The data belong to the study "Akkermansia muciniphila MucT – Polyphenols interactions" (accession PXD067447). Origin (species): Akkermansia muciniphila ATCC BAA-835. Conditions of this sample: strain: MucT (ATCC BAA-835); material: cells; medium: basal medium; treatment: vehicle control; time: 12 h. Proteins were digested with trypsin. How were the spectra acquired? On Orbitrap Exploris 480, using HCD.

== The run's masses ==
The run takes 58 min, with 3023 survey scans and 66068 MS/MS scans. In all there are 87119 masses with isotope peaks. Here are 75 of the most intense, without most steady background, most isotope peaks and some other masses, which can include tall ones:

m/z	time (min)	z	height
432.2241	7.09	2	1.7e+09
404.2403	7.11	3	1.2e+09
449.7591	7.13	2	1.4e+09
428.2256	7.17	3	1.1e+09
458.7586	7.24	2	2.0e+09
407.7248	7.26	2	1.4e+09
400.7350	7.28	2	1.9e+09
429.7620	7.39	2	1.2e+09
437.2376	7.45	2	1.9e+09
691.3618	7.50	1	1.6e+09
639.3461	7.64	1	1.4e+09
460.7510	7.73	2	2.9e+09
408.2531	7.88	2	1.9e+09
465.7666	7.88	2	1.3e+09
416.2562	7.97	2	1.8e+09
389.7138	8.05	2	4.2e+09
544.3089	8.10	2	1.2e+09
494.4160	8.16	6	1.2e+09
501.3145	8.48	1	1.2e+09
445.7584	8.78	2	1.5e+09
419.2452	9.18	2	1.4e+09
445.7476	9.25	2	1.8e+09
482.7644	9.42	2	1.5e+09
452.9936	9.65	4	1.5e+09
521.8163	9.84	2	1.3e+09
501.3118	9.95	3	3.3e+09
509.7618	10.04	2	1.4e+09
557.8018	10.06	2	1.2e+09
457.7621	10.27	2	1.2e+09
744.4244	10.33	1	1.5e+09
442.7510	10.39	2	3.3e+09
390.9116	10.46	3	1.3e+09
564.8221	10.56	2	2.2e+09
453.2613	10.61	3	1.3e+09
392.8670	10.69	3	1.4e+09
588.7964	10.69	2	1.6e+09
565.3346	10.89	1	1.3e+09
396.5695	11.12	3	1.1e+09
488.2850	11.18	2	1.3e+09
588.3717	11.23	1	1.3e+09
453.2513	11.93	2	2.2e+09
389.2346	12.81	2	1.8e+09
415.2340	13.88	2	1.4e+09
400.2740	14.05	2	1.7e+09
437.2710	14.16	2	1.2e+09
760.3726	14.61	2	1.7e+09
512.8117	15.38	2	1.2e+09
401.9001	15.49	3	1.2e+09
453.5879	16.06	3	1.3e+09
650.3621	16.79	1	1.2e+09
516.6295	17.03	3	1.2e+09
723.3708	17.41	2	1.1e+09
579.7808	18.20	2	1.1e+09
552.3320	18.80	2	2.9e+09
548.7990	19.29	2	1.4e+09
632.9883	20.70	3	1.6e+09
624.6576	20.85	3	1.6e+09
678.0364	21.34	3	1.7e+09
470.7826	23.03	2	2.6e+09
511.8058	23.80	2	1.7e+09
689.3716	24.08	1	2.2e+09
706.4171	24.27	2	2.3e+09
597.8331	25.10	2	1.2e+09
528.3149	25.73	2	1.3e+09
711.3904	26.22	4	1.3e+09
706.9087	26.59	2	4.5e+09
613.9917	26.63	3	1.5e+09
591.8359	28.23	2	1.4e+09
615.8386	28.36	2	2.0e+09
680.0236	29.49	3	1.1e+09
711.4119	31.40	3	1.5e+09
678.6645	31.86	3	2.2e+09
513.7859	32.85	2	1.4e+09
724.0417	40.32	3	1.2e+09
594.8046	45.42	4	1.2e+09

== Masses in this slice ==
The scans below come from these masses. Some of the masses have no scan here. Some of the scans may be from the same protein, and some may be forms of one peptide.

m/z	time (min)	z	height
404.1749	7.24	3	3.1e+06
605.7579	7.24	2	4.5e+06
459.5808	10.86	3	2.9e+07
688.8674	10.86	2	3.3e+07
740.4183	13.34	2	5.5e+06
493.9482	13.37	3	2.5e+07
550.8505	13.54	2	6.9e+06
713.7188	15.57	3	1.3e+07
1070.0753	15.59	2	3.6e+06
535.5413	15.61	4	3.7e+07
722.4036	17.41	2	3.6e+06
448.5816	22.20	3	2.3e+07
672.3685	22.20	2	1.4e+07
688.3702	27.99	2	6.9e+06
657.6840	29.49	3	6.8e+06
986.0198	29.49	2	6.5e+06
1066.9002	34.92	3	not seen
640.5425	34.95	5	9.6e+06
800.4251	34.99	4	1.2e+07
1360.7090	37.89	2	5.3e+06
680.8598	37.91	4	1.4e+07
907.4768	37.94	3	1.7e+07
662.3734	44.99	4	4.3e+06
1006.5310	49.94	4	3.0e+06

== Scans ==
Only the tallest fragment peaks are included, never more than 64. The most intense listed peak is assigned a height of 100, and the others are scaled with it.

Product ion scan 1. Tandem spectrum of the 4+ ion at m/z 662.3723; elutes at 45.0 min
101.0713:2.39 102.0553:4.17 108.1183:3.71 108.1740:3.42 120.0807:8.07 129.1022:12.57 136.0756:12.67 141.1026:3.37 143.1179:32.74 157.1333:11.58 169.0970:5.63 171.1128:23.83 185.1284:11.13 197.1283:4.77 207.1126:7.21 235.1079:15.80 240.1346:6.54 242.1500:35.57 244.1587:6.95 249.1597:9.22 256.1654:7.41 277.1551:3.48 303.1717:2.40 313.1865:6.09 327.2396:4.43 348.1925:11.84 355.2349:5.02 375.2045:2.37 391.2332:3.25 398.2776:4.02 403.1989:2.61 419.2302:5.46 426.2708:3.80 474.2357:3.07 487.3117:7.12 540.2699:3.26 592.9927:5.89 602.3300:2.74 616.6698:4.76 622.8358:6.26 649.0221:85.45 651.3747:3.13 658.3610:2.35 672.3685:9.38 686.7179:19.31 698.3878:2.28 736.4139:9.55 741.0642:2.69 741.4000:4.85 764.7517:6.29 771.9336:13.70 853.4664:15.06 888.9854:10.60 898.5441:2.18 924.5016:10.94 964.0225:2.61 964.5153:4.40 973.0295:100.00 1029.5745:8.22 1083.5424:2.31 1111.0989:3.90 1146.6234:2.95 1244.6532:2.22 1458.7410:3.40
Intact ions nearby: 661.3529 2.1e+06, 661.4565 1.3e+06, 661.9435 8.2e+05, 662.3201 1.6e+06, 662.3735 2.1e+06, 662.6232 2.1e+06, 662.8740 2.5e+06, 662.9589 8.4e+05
Explained peaks: y(4) at 487.3117, y(4)(2+) at 244.1587, y(11) at 1244.6532, y(11)(2+) at 622.8358, y(12)(2+) +V at 672.3685, y(13)(2+) +K at 736.4139, y(14)(2+) +A at 771.9336, y(15)(2+) +Y at 853.4664, y(16)(2+) +A at 888.9854, y(16)(3+) at 592.9927, y(17)(2+) +A at 924.5016, y(17)(3+) at 616.6698, y(18)(2+) +P at 973.0295, y(18)(3+) at 649.0221, y(19)(2+) +L at 1029.5745, y(19)(3+) at 686.7179, y(20)(2+) +Y at 1111.0989, y(20)(3+) at 741.0642, y(21)(2+) +A at 1146.6234, y(21)(3+) at 764.7517, b(2) +GI at 171.1128, b(3) +A at 242.1500, b(4) +L at 355.2349, b(5) +A at 426.2708, y(6)-NH3 at 698.3878, y(18)-H2O(2+) at 964.0225, y(18)-NH3(2+) at 964.5153, a(2) at 143.1179, a(4) at 327.2396, a(5) at 398.2776, internal-PA-CO at 141.1026, internal-IA-CO at 157.1333, internal-PA at 169.0970, internal-IA at 185.1284, internal-AY-CO at 207.1126, internal-AY at 235.1079, internal-PAA at 240.1346, internal-YL-CO at 249.1597, internal-ALA at 256.1654, internal-YL at 277.1551, internal-LAY at 348.1925, internal-PAAY at 403.1989, internal-ALAY at 419.2302, internal-PAAYA at 474.2357, internal-PAAYAK at 602.3300, immonium E at 102.0553, immonium Y at 136.0756, y(20)(3+) iso1 at 741.4000
Ranking:
  GIALAYLPAAYAKVGTELEIDVRGR (prob. 99%)
Protein: Aminomethyltransferase (gcvT, B2UNH2)

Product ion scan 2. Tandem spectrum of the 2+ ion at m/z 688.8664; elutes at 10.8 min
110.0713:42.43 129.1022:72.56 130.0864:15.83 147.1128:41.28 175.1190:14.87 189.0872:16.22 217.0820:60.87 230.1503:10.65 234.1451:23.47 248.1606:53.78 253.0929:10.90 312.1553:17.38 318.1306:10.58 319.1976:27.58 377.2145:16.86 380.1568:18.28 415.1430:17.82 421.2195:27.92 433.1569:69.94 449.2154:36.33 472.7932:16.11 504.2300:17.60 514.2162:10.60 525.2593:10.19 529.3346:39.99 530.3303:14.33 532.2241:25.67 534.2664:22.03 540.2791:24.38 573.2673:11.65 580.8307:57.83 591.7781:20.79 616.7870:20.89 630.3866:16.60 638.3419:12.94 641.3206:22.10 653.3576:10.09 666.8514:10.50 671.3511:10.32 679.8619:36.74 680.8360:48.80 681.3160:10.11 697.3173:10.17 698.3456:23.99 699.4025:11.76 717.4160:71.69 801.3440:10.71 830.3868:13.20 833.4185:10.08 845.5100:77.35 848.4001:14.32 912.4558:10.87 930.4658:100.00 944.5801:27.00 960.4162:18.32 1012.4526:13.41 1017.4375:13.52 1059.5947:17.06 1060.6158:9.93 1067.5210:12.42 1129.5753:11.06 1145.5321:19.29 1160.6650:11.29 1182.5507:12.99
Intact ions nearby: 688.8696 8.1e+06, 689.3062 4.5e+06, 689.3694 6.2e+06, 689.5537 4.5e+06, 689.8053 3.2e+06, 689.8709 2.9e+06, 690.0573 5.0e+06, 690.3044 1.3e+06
Explained peaks: y(1) +K at 147.1128, y(2) +T at 248.1606, y(3) +A at 319.1976, y(5) +PL at 529.3346, y(6) +T at 630.3866, y(7) +S at 717.4160, y(8) +K at 845.5100, y(9) +V at 944.5801, y(9)(2+) at 472.7932, y(11)(2+) +TD at 580.8307, y(12)(2+) +D at 638.3419, b(2) +TD at 217.0820, b(3) +T at 318.1306, b(4) +D at 433.1569, b(5) +V at 532.2241, b(8) +KST at 848.4001, b(11) +PLA at 1129.5753, y(1)-H2O at 129.1022, y(1)-NH3 at 130.0864, y(2)-H2O at 230.1503, y(7)-H2O at 699.4025, b(4)-H2O at 415.1430, b(5)-H2O at 514.2162, b(8)-H2O at 830.3868, a(2) at 189.0872, a(5) at 504.2300, prec-H2O(2+) at 679.8619
Ranking:
  TDTDVKSTPLATK (prob. 99%)
Protein: Aminomethyltransferase (gcvT, B2UNH2)

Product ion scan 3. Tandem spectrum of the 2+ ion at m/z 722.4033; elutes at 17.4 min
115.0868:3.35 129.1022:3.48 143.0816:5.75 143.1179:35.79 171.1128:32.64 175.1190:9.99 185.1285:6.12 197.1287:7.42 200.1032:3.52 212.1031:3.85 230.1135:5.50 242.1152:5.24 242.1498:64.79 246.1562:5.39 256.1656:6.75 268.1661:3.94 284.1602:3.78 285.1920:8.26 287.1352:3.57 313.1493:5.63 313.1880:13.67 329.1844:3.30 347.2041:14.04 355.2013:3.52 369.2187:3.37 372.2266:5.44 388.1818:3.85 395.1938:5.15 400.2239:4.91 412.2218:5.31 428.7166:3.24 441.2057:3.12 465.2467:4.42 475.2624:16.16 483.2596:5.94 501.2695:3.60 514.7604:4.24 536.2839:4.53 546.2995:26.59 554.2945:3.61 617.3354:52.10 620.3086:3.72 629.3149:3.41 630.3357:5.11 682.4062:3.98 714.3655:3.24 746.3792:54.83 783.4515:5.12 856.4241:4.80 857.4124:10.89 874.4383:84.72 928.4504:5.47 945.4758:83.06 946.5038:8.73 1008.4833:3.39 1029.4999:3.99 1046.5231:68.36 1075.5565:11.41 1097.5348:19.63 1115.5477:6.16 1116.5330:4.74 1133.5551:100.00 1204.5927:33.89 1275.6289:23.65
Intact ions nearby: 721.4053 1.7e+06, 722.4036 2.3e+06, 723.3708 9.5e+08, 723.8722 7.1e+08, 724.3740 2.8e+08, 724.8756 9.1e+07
Explained peaks: y(1) +R at 175.1190, y(3) +PP at 369.2187, y(7) at 682.4062, y(8) +T at 783.4515, y(9) +Y at 946.5038, y(10) +E at 1075.5565, y(12)(2+) +AI at 630.3357, b(2) +LA at 185.1285, b(3) +A at 256.1656, y(9)-NH3(2+) at 465.2467
Ranking:
  LAAIEYTGKGAPPR (prob. 90%)
Protein: Aminomethyltransferase (gcvT, B2UNH2)
Likely interfering peptide: GIAASTAQEAAQTAR, charge 2, m/z 723.37; its peaks: b(2) at 171.1128, b(3) at 242.1498, y(2) at 246.1562, b(4) at 313.1880, y(3) at 347.2041, y(4) at 475.2624, b(6) at 501.2695, y(5) at 546.2995, y(6) at 617.3354, y(7) at 746.3792, y(8) at 874.4383, y(9) at 945.4758, y(10) at 1046.5231, y(11) at 1133.5551, y(12) at 1204.5927, y(13) at 1275.6289

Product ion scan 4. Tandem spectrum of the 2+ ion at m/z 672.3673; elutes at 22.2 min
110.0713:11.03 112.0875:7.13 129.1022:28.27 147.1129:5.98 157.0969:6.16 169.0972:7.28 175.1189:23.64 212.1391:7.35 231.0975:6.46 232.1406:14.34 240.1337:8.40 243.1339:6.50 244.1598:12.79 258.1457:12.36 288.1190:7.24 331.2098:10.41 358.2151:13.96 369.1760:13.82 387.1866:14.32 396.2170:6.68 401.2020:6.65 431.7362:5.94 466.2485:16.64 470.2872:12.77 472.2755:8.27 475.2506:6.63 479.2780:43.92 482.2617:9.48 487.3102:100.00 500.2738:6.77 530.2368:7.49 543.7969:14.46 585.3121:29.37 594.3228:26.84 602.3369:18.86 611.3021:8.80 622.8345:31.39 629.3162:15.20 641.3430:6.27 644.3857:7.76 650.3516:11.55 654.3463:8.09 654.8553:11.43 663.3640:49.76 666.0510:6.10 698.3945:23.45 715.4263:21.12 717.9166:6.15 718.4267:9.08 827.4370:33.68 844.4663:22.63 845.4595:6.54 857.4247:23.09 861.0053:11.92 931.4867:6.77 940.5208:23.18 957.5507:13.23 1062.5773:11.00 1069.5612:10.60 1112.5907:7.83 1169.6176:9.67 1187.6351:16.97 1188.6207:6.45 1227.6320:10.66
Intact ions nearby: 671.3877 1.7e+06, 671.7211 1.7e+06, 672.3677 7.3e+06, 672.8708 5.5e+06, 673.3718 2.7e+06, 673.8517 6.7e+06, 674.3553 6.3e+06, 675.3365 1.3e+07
Explained peaks: y(1) +R at 175.1189, y(2) +G at 232.1406, y(4) +VR at 487.3102, y(5) +D at 602.3369, y(6) +I at 715.4263, y(6)(2+) at 358.2151, y(7) +E at 844.4663, y(8) +L at 957.5507, y(8)(2+) at 479.2780, y(9)(2+) +E at 543.7969, y(10) +T at 1187.6351, y(10)(2+) at 594.3228, y(11)(2+) +G at 622.8345, b(2) +VG at 157.0969, b(3) +T at 258.1457, b(4) +E at 387.1866, b(5) +L at 500.2738, b(6) +E at 629.3162, b(8) +ID at 857.4247, b(10) +VR at 1112.5907, b(11) +G at 1169.6176, b(11)(2+) at 585.3121, y(4)-NH3 at 470.2872, y(6)-NH3 at 698.3945, y(7)-NH3 at 827.4370, y(8)-NH3 at 940.5208, y(9)-NH3 at 1069.5612, y(11)-NH3 at 1227.6320, b(3)-H2O at 240.1337, b(4)-H2O at 369.1760, b(5)-H2O at 482.2617, b(6)-H2O at 611.3021, a(2) at 129.1022, a(5) at 472.2755, prec-H2O(2+) at 663.3640, internal-TE at 231.0975, internal-EL at 243.1339, internal-GTE at 288.1190, internal-GTEL at 401.2020, immonium R-NH3 at 112.0875
Ranking:
  VGTELEIDVRGR (prob. 99%)
Protein: Aminomethyltransferase (gcvT, B2UNH2)

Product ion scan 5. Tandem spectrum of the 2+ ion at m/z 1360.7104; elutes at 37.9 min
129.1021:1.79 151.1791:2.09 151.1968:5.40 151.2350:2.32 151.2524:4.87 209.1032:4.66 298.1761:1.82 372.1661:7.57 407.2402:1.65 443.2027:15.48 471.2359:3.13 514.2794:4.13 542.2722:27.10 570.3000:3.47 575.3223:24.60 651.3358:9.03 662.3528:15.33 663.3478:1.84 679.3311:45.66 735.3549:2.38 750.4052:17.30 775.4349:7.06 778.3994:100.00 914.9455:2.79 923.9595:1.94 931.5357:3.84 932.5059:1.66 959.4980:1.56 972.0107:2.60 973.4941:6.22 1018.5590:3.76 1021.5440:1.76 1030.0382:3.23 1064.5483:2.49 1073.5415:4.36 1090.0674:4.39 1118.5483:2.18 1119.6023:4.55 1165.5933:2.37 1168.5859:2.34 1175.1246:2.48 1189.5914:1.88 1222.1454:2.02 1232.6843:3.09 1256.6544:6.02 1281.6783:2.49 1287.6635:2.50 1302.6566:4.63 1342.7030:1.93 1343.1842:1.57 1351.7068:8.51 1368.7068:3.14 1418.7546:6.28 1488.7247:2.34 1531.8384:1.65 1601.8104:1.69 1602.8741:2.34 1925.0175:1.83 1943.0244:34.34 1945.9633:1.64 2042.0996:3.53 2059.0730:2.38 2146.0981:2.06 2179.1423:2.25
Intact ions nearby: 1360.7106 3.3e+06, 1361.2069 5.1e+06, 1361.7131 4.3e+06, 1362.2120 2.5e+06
Explained peaks: y(5) at 575.3223, y(6) +S at 662.3528, y(7) +L at 775.4349, y(9) +GV at 931.5357, y(10) +S at 1018.5590, y(11) +T at 1119.6023, y(12) +L at 1232.6843, y(14) +GE at 1418.7546, y(15) +I at 1531.8384, y(16) +A at 1602.8741, y(20) at 1943.0244, y(20)(2+) at 972.0107, y(21) +V at 2042.0996, y(21)(2+) at 1021.5440, y(22) +H at 2179.1423, y(22)(2+) at 1090.0674, y(24)(2+) +AV at 1175.1246, y(25)(2+) +Y at 1256.6544, b(2) +AH at 209.1032, b(3) +Y at 372.1661, b(4) +A at 443.2027, b(5) +V at 542.2722, b(6) +H at 679.3311, b(7) +V at 778.3994, b(11) at 1118.5483, b(12) +A at 1189.5914, b(13) +I at 1302.6566, b(15) +GE at 1488.7247, b(16) +L at 1601.8104, b(19)(2+) +TSG at 923.9595, b(20) +V at 1945.9633, b(20)(2+) at 973.4941, b(21) +L at 2059.0730, b(21)(2+) at 1030.0382, b(22) +S at 2146.0981, b(22)(2+) at 1073.5415, b(24)(2+) +PS at 1165.5933, b(25)(2+) +L at 1222.1454, b(26)(2+) +M at 1287.6635, y(1)-H2O at 129.1021, y(20)-H2O at 1925.0175, b(19)-H2O(2+) at 914.9455, b(22)-H2O(2+) at 1064.5483, a(5) at 514.2794, a(6) at 651.3358, a(7) at 750.4052, prec-H2O(2+) at 1351.7068, internal-LSP at 298.1761, internal-AVHV at 407.2402, internal-HYAV at 471.2359
Ranking:
  AHYAVHVPGGEAIGELTSGVLSPSLMK (prob. 99%)
Protein: Aminomethyltransferase (gcvT, B2UNH2)

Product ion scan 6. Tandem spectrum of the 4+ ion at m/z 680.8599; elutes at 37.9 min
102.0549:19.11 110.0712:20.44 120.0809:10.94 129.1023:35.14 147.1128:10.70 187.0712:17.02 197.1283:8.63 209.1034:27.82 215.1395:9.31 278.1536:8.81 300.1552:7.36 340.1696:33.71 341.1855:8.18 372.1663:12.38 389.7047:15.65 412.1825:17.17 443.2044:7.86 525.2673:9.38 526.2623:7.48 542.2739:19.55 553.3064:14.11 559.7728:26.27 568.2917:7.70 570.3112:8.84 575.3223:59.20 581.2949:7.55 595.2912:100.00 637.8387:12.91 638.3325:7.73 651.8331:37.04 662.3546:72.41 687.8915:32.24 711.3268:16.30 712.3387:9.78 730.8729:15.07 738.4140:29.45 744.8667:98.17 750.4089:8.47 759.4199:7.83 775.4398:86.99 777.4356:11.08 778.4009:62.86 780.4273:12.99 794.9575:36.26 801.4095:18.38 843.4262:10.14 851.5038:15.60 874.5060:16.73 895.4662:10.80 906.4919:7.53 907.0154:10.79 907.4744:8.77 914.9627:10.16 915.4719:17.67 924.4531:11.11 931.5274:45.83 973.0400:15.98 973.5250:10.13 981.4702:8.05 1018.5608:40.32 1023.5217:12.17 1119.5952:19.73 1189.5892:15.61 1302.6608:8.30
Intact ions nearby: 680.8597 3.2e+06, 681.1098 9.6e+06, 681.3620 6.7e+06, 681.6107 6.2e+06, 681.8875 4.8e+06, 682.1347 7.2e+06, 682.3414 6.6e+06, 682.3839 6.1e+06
The same neutral mass as scan 5, at another charge and at about the same time. The peaks in common include that scan's b(5), b(7), b(13), y(5), y(6), y(7), y(9) and y(10).
Explained peaks: y(1) +K at 147.1128, y(2) +M at 278.1536, y(5) +PSL at 575.3223, y(6) +S at 662.3546, y(7) +L at 775.4398, y(8) +V at 874.5060, y(9) +G at 931.5274, y(10) +S at 1018.5608, b(2) +AH at 209.1034, b(3) +Y at 372.1663, b(4) +A at 443.2044, b(5) +V at 542.2739, b(6)(2+) +H at 340.1696, b(7) +V at 778.4009, b(7)(2+) at 389.7047, b(11)(2+) at 559.7728, b(12)(2+) +A at 595.2912, b(13) +I at 1302.6608, b(13)(2+) at 651.8331, b(15)(2+) +GE at 744.8667, b(16)(2+) +L at 801.4095, b(17)(3+) +T at 568.2917, y(1)-H2O at 129.1023, a(7) at 750.4089, prec(3+) at 907.4744, internal-GE at 187.0712, internal-VP at 197.1283, internal-LT at 215.1395, internal-IGE at 300.1552, internal-PGGEA at 412.1825, internal-PGGEAI at 525.2673, immonium E at 102.0549, immonium H at 110.0712
Ranking:
  AHYAVHVPGGEAIGELTSGVLSPSLMK (prob. 99%)
Protein: Aminomethyltransferase (gcvT, B2UNH2)

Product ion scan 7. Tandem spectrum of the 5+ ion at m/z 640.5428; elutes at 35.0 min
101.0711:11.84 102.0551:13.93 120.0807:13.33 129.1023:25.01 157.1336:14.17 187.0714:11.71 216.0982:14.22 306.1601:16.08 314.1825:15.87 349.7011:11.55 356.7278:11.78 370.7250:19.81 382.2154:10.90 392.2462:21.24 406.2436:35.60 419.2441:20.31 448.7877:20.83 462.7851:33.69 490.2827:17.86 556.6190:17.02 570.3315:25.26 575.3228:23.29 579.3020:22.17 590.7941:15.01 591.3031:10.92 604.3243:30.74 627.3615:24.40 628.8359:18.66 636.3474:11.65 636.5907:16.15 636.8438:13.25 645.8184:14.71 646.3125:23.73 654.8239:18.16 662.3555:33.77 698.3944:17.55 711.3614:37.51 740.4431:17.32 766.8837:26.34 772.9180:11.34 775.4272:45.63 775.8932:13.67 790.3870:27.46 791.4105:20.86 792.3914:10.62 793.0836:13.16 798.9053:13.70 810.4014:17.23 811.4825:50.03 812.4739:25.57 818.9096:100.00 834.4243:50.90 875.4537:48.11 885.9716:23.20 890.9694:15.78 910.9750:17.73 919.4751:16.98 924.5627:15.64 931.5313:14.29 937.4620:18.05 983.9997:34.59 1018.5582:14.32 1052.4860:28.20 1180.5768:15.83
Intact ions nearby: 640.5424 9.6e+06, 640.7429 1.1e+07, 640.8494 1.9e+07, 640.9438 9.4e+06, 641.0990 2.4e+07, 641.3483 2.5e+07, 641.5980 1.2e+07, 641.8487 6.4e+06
Compared with scan 6, the neutral mass is about 478.27 Da heavier. The peaks in common include scan 6's y(5), y(6), y(9) and y(10). Moved by the same mass, divided by the ion's charge: scan 6's b(6)(2+) to 579.3020 (b(11)(2+) here), b(7)(2+) to 628.8359 (b(12)(2+) here), b(11)(2+) to 798.9053 (b(16)(2+) here), b(12)(2+) to 834.4243 (b(17)(2+) here), b(13)(2+) to 890.9694 (b(18)(2+) here).
Explained peaks: y(5) at 575.3228, y(6) +S at 662.3555, y(9) +GVL at 931.5313, y(10) +S at 1018.5582, b(11)(2+) at 579.3020, b(12)(2+) +V at 628.8359, b(16)(2+) at 798.9053, b(17)(2+) +A at 834.4243, b(17)(3+) at 556.6190, b(18)(2+) +I at 890.9694, b(19)(2+) +G at 919.4751, b(20)(2+) +E at 983.9997, b(27)(3+) at 875.4537, y(1)-H2O at 129.1023, y(18)-H2O(2+) at 885.9716, b(16)-NH3(2+) at 790.3870, a(2) at 101.0711, immonium E at 102.0551
Ranking:
  GAPPRAHYAVHVPGGEAIGELTSGVLSPSLMK (prob. 90%)
Protein: Aminomethyltransferase (gcvT, B2UNH2)
Likely interfering peptide: KRNLDLALSQIQKDFGENAIMR, charge 4, m/z 640.85; its peaks: y(2) at 306.1601, y(3) at 419.2441, y(4) at 490.2827, y(5) at 604.3243, b(5) at 627.3615, b(6) at 740.4431, b(7) at 811.4825, b(8) at 924.5627, y(8) at 937.4620, y(9) at 1052.4860, y(10) at 1180.5768

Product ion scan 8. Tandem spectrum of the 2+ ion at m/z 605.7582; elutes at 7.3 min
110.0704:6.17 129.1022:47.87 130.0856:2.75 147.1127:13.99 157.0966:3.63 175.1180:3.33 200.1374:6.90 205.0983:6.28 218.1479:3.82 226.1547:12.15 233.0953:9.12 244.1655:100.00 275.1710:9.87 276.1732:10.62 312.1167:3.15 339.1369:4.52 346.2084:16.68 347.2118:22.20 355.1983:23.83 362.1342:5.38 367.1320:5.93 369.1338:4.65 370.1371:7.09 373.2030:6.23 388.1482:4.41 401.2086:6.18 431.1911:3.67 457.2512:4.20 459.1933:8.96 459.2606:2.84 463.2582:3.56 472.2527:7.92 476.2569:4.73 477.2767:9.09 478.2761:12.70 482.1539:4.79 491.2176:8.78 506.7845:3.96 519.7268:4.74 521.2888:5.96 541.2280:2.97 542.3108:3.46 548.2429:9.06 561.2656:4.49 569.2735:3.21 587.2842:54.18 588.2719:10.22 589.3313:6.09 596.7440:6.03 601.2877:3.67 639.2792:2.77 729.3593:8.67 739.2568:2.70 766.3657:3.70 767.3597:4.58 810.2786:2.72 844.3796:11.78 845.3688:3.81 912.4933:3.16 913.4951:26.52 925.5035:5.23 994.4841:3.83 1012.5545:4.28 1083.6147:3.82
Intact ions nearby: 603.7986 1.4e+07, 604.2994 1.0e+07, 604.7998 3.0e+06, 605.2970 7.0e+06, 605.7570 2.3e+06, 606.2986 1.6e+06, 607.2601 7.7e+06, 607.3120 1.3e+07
Explained peaks: y(3) +PRE at 401.2086, y(4) +A at 472.2527, y(5) +E at 601.2877, y(6) +Q at 729.3593, y(7) +D at 844.3796, y(8)(2+) +H at 491.2176, y(9)(2+) +G at 519.7268, y(10)(2+) +G at 548.2429, b(4) at 367.1320, b(5) +D at 482.1539, b(7) +QE at 739.2568, b(7)(2+) at 370.1371, b(8) +A at 810.2786, a(4) at 339.1369, prec-H2O(2+) at 596.7440, immonium H at 110.0704
Ranking:
  DGGHDQEAPRE (prob. 90%)
Protein: Uncharacterized protein (Amuc_1959, B2UNQ6)

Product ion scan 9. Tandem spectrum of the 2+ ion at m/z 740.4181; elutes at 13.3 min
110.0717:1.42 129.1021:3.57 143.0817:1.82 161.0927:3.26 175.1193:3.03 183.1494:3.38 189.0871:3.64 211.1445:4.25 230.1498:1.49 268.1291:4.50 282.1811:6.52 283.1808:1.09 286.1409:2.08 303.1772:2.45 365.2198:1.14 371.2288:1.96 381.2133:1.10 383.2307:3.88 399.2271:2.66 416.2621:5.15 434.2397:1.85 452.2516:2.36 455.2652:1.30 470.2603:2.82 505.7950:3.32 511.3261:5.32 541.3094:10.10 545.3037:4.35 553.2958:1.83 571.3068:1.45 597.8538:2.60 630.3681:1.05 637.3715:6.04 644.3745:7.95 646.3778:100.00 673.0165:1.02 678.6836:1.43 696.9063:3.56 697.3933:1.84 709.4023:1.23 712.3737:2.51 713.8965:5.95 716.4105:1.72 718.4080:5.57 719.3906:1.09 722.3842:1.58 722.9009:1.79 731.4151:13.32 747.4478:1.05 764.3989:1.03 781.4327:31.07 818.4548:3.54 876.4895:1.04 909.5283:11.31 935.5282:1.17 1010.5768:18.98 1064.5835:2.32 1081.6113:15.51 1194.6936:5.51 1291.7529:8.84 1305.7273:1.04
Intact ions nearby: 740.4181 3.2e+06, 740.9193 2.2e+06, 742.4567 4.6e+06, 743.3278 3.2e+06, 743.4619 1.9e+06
Explained peaks: y(1) +R at 175.1193, y(3) +GA at 303.1772, y(4) +L at 416.2621, y(5) +E at 545.3037, y(6) +V at 644.3745, y(7) +H at 781.4327, y(8) +K at 909.5283, y(8)(2+) at 455.2652, y(9) +T at 1010.5768, y(9)(2+) at 505.7950, y(10) +A at 1081.6113, y(10)(2+) at 541.3094, y(11) +L at 1194.6936, y(11)(2+) at 597.8538, y(12) +P at 1291.7529, y(12)(2+) at 646.3778, y(13)(2+) +T at 696.9063, b(2) +ST at 189.0871, b(3) +P at 286.1409, b(4) +L at 399.2271, b(5) +A at 470.2603, b(6) +T at 571.3068, b(9) +KHV at 935.5282, b(10) +E at 1064.5835, b(13) +LGA at 1305.7273, y(7)-NH3 at 764.3989, y(12)-H2O(2+) at 637.3715, b(3)-H2O at 268.1291, b(4)-H2O at 381.2133, b(5)-H2O at 452.2516, b(6)-H2O at 553.2958, b(8)-H2O at 818.4548, a(2) at 161.0927, a(4) at 371.2288, prec-H2O(2+) at 731.4151, internal-PL-CO at 183.1494, internal-PL at 211.1445, internal-TK at 230.1498, internal-PLA at 282.1811, internal-TPLA at 383.2307, internal-PLATK at 511.3261, immonium H at 110.0717
Ranking:
  STPLATKHVELGAR (prob. 99%)
Protein: Aminomethyltransferase (gcvT, B2UNH2)

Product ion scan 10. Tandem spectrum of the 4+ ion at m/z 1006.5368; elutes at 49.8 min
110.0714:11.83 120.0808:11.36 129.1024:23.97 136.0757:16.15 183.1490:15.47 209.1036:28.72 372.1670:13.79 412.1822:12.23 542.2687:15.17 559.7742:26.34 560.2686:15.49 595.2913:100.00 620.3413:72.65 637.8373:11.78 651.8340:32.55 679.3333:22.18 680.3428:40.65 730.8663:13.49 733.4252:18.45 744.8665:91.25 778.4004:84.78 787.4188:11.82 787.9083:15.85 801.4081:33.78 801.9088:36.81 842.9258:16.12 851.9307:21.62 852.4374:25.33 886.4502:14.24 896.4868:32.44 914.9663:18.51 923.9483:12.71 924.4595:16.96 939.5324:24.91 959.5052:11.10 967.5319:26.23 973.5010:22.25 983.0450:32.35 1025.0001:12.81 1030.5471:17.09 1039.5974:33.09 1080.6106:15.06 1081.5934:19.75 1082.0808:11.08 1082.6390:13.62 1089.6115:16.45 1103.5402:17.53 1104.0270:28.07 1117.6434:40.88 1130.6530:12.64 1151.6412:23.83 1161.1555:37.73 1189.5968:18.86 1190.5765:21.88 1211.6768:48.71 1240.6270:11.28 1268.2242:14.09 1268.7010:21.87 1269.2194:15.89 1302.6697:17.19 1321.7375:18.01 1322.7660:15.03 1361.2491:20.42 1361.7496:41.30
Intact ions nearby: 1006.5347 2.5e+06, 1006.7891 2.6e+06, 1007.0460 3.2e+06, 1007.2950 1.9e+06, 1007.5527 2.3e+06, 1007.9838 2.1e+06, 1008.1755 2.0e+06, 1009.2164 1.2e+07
Compared with scan 6, the neutral mass is about 1302.71 Da heavier. The peaks in common include scan 6's b(5), b(7), b(11)(2+), b(12)(2+), b(13), b(13)(2+), b(15)(2+) and b(16)(2+).
Explained peaks: y(6) at 620.3413, y(7) +L at 733.4252, y(8) +Y at 896.4868, y(9) +A at 967.5319, y(10) +L at 1080.6106, y(11) +A at 1151.6412, y(13) +GI at 1321.7375, y(18)(2+) at 939.5324, y(19)(2+) +S at 983.0450, y(20)(2+) +L at 1039.5974, y(22)(2+) +GV at 1117.6434, y(23)(2+) +S at 1161.1555, y(24)(2+) +T at 1211.6768, y(25)(2+) +L at 1268.2242, y(27)(2+) +GE at 1361.2491, b(2) +AH at 209.1036, b(3) +Y at 372.1670, b(5) +AV at 542.2687, b(6) +H at 679.3333, b(7) +V at 778.4004, b(11)(2+) at 559.7742, b(12)(2+) +A at 595.2913, b(13) +I at 1302.6697, b(13)(2+) at 651.8340, b(14)(2+) +G at 680.3428, b(15)(2+) +E at 744.8665, b(16)(2+) +L at 801.4081, b(17)(2+) +T at 851.9307, b(19)(2+) +SG at 923.9483, b(20)(2+) +V at 973.5010, y(1)-H2O at 129.1024, b(17)-H2O(2+) at 842.9258, b(18)-H2O(2+) at 886.4502, internal-PGGEA at 412.1822, immonium H at 110.0714, immonium Y at 136.0757, b(16)(2+) iso1 at 801.9088, b(17)(2+) iso1 at 852.4374, y(27)(2+) iso1 at 1361.7496
Ranking:
  AHYAVHVPGGEAIGELTSGVLSPSLMKGIALAYLPAAYAK (prob. 90%)
Protein: Aminomethyltransferase (gcvT, B2UNH2)

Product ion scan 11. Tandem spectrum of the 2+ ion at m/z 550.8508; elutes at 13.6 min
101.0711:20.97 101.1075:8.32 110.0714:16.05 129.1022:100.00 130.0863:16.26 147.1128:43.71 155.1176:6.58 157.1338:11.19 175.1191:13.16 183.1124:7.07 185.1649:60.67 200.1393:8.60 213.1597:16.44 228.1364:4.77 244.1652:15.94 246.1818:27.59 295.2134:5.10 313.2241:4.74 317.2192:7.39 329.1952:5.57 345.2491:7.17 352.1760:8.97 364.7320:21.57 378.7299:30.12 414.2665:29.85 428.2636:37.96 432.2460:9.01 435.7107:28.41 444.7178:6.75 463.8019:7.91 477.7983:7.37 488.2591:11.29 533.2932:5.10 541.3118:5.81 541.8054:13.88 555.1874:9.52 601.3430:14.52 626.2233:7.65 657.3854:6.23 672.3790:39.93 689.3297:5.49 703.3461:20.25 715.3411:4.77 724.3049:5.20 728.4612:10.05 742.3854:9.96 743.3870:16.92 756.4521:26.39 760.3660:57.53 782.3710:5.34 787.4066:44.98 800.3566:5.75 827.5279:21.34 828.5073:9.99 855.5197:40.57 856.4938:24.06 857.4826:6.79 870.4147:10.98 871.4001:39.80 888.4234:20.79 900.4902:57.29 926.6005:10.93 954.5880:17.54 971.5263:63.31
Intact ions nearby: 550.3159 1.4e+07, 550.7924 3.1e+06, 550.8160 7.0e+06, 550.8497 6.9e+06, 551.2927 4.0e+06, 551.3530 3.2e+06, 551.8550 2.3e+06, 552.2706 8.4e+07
Explained peaks: y(1) +K at 147.1128, y(2) +V at 246.1818, y(3) +V at 345.2491, b(6) at 657.3854, b(6)(2+) at 329.1952, b(7) +V at 756.4521, b(7)(2+) at 378.7299, b(8) +V at 855.5197, b(8)(2+) at 428.2636, b(9) +V at 954.5880, b(9)(2+) at 477.7983, y(1)-H2O at 129.1022, y(1)-NH3 at 130.0863, a(7) at 728.4612, a(8) at 827.5279, immonium K at 101.1075
Ranking:
  GRKFPAVVVK (prob. 85%)
Protein: Aminomethyltransferase (gcvT, B2UNH2)
Likely interfering peptide: KALDALQNAR, charge 2, m/z 550.31; its peaks: y(1) at 175.1191, b(2) at 200.1393, b(3) at 313.2241, y(4) at 488.2591, y(5) at 601.3430, y(6) at 672.3790, y(7) at 787.4066, y(8) at 900.4902, y(9) at 971.5263

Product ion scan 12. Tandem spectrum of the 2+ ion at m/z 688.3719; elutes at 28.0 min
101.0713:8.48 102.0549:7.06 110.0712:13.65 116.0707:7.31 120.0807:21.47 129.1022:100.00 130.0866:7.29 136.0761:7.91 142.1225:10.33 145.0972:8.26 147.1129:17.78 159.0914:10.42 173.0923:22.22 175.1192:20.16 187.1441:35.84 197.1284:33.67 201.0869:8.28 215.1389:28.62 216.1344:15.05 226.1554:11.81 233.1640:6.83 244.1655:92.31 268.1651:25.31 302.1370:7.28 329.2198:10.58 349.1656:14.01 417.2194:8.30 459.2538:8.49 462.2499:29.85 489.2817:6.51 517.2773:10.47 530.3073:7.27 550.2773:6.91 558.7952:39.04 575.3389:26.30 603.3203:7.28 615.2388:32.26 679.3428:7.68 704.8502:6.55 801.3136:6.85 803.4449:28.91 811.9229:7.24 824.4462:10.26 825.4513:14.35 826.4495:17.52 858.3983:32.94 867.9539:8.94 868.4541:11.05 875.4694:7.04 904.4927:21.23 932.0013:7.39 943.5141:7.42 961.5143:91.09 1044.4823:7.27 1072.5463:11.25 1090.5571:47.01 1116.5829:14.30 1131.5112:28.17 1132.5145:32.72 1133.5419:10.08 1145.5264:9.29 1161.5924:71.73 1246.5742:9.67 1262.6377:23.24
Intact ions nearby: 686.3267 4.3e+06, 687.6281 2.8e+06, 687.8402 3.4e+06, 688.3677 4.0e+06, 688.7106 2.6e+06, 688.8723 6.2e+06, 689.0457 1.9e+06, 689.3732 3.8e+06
Explained peaks: y(1) +R at 175.1192, y(2) +C[Propionamide] at 349.1656, y(3) +I at 462.2499, y(4) +I at 575.3389, y(6) +DL at 803.4449, y(7) +T at 904.4927, y(8) +G at 961.5143, y(9) +E at 1090.5571, y(10) +A at 1161.5924, y(11) +T at 1262.6377, b(2) +IT at 215.1389, y(9)-H2O at 1072.5463, b(2)-H2O at 197.1284, b(3)-H2O at 268.1651, a(2) at 187.1441, internal-TA-CO at 145.0972, internal-TA at 173.0923, internal-AE at 201.0869, internal-TAE at 302.1370, immonium E at 102.0549
Ranking:
  ITAEGTDLIIC[Propionamide]R (prob. 90%)
Protein: Aminomethyltransferase (gcvT, B2UNH2)

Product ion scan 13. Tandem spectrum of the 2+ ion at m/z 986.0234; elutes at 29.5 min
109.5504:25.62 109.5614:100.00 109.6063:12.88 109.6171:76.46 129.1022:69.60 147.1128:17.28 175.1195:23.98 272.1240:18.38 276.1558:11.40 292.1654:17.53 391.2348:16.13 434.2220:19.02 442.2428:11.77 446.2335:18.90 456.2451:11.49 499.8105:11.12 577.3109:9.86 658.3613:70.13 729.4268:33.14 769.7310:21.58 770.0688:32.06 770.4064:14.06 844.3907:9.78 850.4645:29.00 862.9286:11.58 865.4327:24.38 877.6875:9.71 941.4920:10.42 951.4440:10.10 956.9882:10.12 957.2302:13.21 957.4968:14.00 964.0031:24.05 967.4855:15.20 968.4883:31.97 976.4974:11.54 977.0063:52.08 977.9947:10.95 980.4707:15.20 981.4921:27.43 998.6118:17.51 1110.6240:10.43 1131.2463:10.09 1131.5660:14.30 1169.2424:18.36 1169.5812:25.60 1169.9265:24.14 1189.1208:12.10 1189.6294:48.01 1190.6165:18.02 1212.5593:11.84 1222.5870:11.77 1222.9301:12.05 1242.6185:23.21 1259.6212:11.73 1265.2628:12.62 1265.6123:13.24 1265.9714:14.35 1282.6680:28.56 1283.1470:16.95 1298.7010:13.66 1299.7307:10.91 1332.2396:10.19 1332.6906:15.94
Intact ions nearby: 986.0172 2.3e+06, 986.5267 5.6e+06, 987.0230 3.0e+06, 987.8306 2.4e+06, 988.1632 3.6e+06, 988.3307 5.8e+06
Explained peaks: y(1) +R at 175.1195, y(7) at 729.4268, y(9) +LR at 998.6118, y(9)(2+) at 499.8105, y(12)(2+) +GME at 658.3613, y(16)(2+) at 850.4645, b(3) +AAE at 272.1240, b(5) +LA at 456.2451, b(9) at 844.3907, b(12) +ELR at 1242.6185, y(10)-NH3 at 1110.6240, y(12)-NH3 at 1298.7010, y(18)-H2O(2+) at 941.4920
Ranking:
  AAELAAEGMELRPITVSGR (prob. 90%)
Protein: Zinc finger SWIM domain protein (Amuc_0842, B2UQE0)

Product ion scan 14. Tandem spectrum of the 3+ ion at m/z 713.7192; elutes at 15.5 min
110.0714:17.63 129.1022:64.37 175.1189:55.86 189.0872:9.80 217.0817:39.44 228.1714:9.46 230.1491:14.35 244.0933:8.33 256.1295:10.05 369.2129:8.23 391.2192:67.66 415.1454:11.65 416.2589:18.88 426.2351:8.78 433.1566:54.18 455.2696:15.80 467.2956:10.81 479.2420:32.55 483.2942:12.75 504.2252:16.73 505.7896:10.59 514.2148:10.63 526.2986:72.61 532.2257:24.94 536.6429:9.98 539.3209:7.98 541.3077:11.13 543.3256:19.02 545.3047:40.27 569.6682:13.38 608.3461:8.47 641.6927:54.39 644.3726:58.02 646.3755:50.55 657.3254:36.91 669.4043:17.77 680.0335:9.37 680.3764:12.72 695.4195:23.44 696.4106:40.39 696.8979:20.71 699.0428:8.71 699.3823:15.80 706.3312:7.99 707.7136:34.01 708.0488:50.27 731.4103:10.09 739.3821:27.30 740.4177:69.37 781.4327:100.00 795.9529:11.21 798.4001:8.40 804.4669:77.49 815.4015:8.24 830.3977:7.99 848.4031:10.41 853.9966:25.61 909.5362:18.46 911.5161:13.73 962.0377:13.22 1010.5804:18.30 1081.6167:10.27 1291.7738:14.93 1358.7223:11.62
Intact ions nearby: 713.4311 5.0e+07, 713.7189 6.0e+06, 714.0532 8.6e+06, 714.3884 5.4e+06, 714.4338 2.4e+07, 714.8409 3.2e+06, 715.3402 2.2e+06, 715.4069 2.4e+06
Relative to scan 9, this peptide measures about 659.31 Da heavier. Shared peaks include scan 9's y(8)(2+), y(9), y(9)(2+), y(10), y(10)(2+), y(12), y(12)(2+) and y(13)(2+). Shifted by that mass: scan 9's b(2) to 848.4031 (b(8) here).
Explained peaks: y(1) +R at 175.1189, y(4) +LGA at 416.2589, y(5) +E at 545.3047, y(6) +V at 644.3726, y(7) +H at 781.4327, y(7)(2+) at 391.2192, y(8) +K at 909.5362, y(8)(2+) at 455.2696, y(9) +T at 1010.5804, y(9)(2+) at 505.7896, y(10) +A at 1081.6167, y(10)(2+) at 541.3077, y(12) +PL at 1291.7738, y(12)(2+) at 646.3755, y(13)(2+) +T at 696.8979, y(14)(2+) +S at 740.4177, y(15)(2+) +K at 804.4669, y(16)(2+) +V at 853.9966, y(17)(2+) +D at 911.5161, y(18)(2+) +T at 962.0377, y(18)(3+) at 641.6927, y(19)(3+) +D at 680.0335, b(2) +TD at 217.0817, b(4) +TD at 433.1566, b(5) +V at 532.2257, b(8) +KST at 848.4031, b(13) at 1358.7223, y(14)-H2O(2+) at 731.4103, y(15)-NH3(2+) at 795.9529, b(4)-H2O at 415.1454, b(5)-H2O at 514.2148, b(8)-H2O at 830.3977, b(14)-H2O(2+) at 739.3821, a(2) at 189.0872, prec-H2O(3+) at 707.7136, prec-NH3(3+) at 708.0488, internal-VK at 228.1714, internal-TK at 230.1491, immonium H at 110.0714
Ranking:
  TDTDVKSTPLATKHVELGAR (prob. 99%)
Protein: Aminomethyltransferase (gcvT, B2UNH2)

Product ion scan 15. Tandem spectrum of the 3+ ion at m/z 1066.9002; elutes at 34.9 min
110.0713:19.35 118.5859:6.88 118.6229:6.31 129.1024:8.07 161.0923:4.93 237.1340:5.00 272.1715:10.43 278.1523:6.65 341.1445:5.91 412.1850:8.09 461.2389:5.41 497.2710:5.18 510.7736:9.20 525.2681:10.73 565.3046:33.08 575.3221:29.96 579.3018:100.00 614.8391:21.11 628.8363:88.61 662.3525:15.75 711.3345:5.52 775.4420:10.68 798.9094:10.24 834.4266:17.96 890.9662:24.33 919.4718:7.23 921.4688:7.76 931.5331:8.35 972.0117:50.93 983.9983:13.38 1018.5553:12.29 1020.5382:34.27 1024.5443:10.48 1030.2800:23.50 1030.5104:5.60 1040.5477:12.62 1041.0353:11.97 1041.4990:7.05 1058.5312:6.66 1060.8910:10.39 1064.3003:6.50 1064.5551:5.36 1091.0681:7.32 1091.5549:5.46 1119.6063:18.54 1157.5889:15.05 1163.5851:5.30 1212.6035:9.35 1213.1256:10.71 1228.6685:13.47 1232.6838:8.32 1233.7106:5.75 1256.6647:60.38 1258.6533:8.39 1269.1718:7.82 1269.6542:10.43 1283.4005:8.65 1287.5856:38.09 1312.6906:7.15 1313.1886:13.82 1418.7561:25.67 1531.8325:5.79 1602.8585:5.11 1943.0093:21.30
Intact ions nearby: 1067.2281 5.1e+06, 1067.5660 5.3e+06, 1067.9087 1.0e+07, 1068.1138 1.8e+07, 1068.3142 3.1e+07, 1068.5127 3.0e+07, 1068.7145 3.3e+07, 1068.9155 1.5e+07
The same neutral mass as scan 7, in a different charge state and at about the same time. Recurring here: scan 7's b(17)(2+), b(18)(2+), b(19)(2+), b(20)(2+), y(5), y(6), y(9) and y(10).
Explained peaks: y(2) +MK at 278.1523, y(5) +PSL at 575.3221, y(6) +S at 662.3525, y(7) +L at 775.4420, y(9) +GV at 931.5331, y(10) +S at 1018.5553, y(11) +T at 1119.6063, y(12) +L at 1232.6838, y(14) +GE at 1418.7561, y(15) +I at 1531.8325, y(16) +A at 1602.8585, y(20) at 1943.0093, y(20)(2+) at 972.0117, b(9) at 921.4688, b(9)(2+) at 461.2389, b(10) +V at 1020.5382, b(10)(2+) at 510.7736, b(11) +H at 1157.5889, b(11)(2+) at 579.3018, b(12) +V at 1256.6647, b(12)(2+) at 628.8363, b(16)(2+) at 798.9094, b(17)(2+) +A at 834.4266, b(18)(2+) +I at 890.9662, b(19)(2+) +G at 919.4718, b(20)(2+) +E at 983.9983, b(21)(2+) +L at 1040.5477, b(22)(2+) +T at 1091.0681, b(25)(2+) +SGV at 1212.6035, b(26)(2+) +L at 1269.1718, b(27)(2+) +S at 1312.6906, y(1)-H2O at 129.1024, a(12) at 1228.6685, prec-H2O(3+) at 1060.8910, internal-VH at 237.1340, internal-PGGE at 341.1445, internal-PGGEA at 412.1850, internal-PGGEAI at 525.2681, immonium H at 110.0713, b(27)(2+) iso1 at 1313.1886
Ranking:
  GAPPRAHYAVHVPGGEAIGELTSGVLSPSLMK (prob. 99%)
Protein: Aminomethyltransferase (gcvT, B2UNH2)

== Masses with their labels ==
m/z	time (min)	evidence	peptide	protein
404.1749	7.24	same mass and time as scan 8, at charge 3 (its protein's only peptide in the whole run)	DGGHDQEAPRE	Uncharacterized protein (B2UNQ6) (rests on one peptide)
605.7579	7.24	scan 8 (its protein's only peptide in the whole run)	DGGHDQEAPRE	Uncharacterized protein (B2UNQ6) (rests on one peptide)
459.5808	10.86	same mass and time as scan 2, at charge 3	TDTDVKSTPLATK	gcvT
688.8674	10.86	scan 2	TDTDVKSTPLATK	gcvT
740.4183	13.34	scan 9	STPLATKHVELGAR	gcvT
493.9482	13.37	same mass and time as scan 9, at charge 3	STPLATKHVELGAR	gcvT
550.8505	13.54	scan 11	GRKFPAVVVK	gcvT
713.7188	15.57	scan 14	TDTDVKSTPLATKHVELGAR	gcvT
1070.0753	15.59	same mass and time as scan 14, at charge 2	TDTDVKSTPLATKHVELGAR	gcvT
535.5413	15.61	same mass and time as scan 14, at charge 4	TDTDVKSTPLATKHVELGAR	gcvT
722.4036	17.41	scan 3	LAAIEYTGKGAPPR	gcvT
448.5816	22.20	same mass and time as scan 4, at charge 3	VGTELEIDVRGR	gcvT
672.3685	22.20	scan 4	VGTELEIDVRGR	gcvT
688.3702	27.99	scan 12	ITAEGTDLIIC[Propionamide]R	gcvT
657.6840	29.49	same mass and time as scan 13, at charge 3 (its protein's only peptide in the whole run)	AAELAAEGMELRPITVSGR	Zinc finger SWIM domain protein (B2UQE0) (rests on one peptide)
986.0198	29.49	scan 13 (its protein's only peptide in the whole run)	AAELAAEGMELRPITVSGR	Zinc finger SWIM domain protein (B2UQE0) (rests on one peptide)
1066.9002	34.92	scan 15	GAPPRAHYAVHVPGGEAIGELTSGVLSPSLMK	gcvT
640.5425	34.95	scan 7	GAPPRAHYAVHVPGGEAIGELTSGVLSPSLMK	gcvT
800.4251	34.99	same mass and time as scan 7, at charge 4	GAPPRAHYAVHVPGGEAIGELTSGVLSPSLMK	gcvT
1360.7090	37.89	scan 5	AHYAVHVPGGEAIGELTSGVLSPSLMK	gcvT
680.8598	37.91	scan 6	AHYAVHVPGGEAIGELTSGVLSPSLMK	gcvT
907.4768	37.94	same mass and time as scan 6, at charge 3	AHYAVHVPGGEAIGELTSGVLSPSLMK	gcvT
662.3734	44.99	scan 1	GIALAYLPAAYAKVGTELEIDVRGR	gcvT
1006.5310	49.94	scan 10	AHYAVHVPGGEAIGELTSGVLSPSLMKGIALAYLPAAYAK	gcvT

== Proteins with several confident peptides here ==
- Scans 1, 2, 3, 4, 5, 6, 7, 9, 10, 11, 12, 14 and 15: 11 peptides of Aminomethyltransferase (gcvT, B2UNH2). These scans cover residues 2-21, 177-188 and 281-354 of its 361 residues.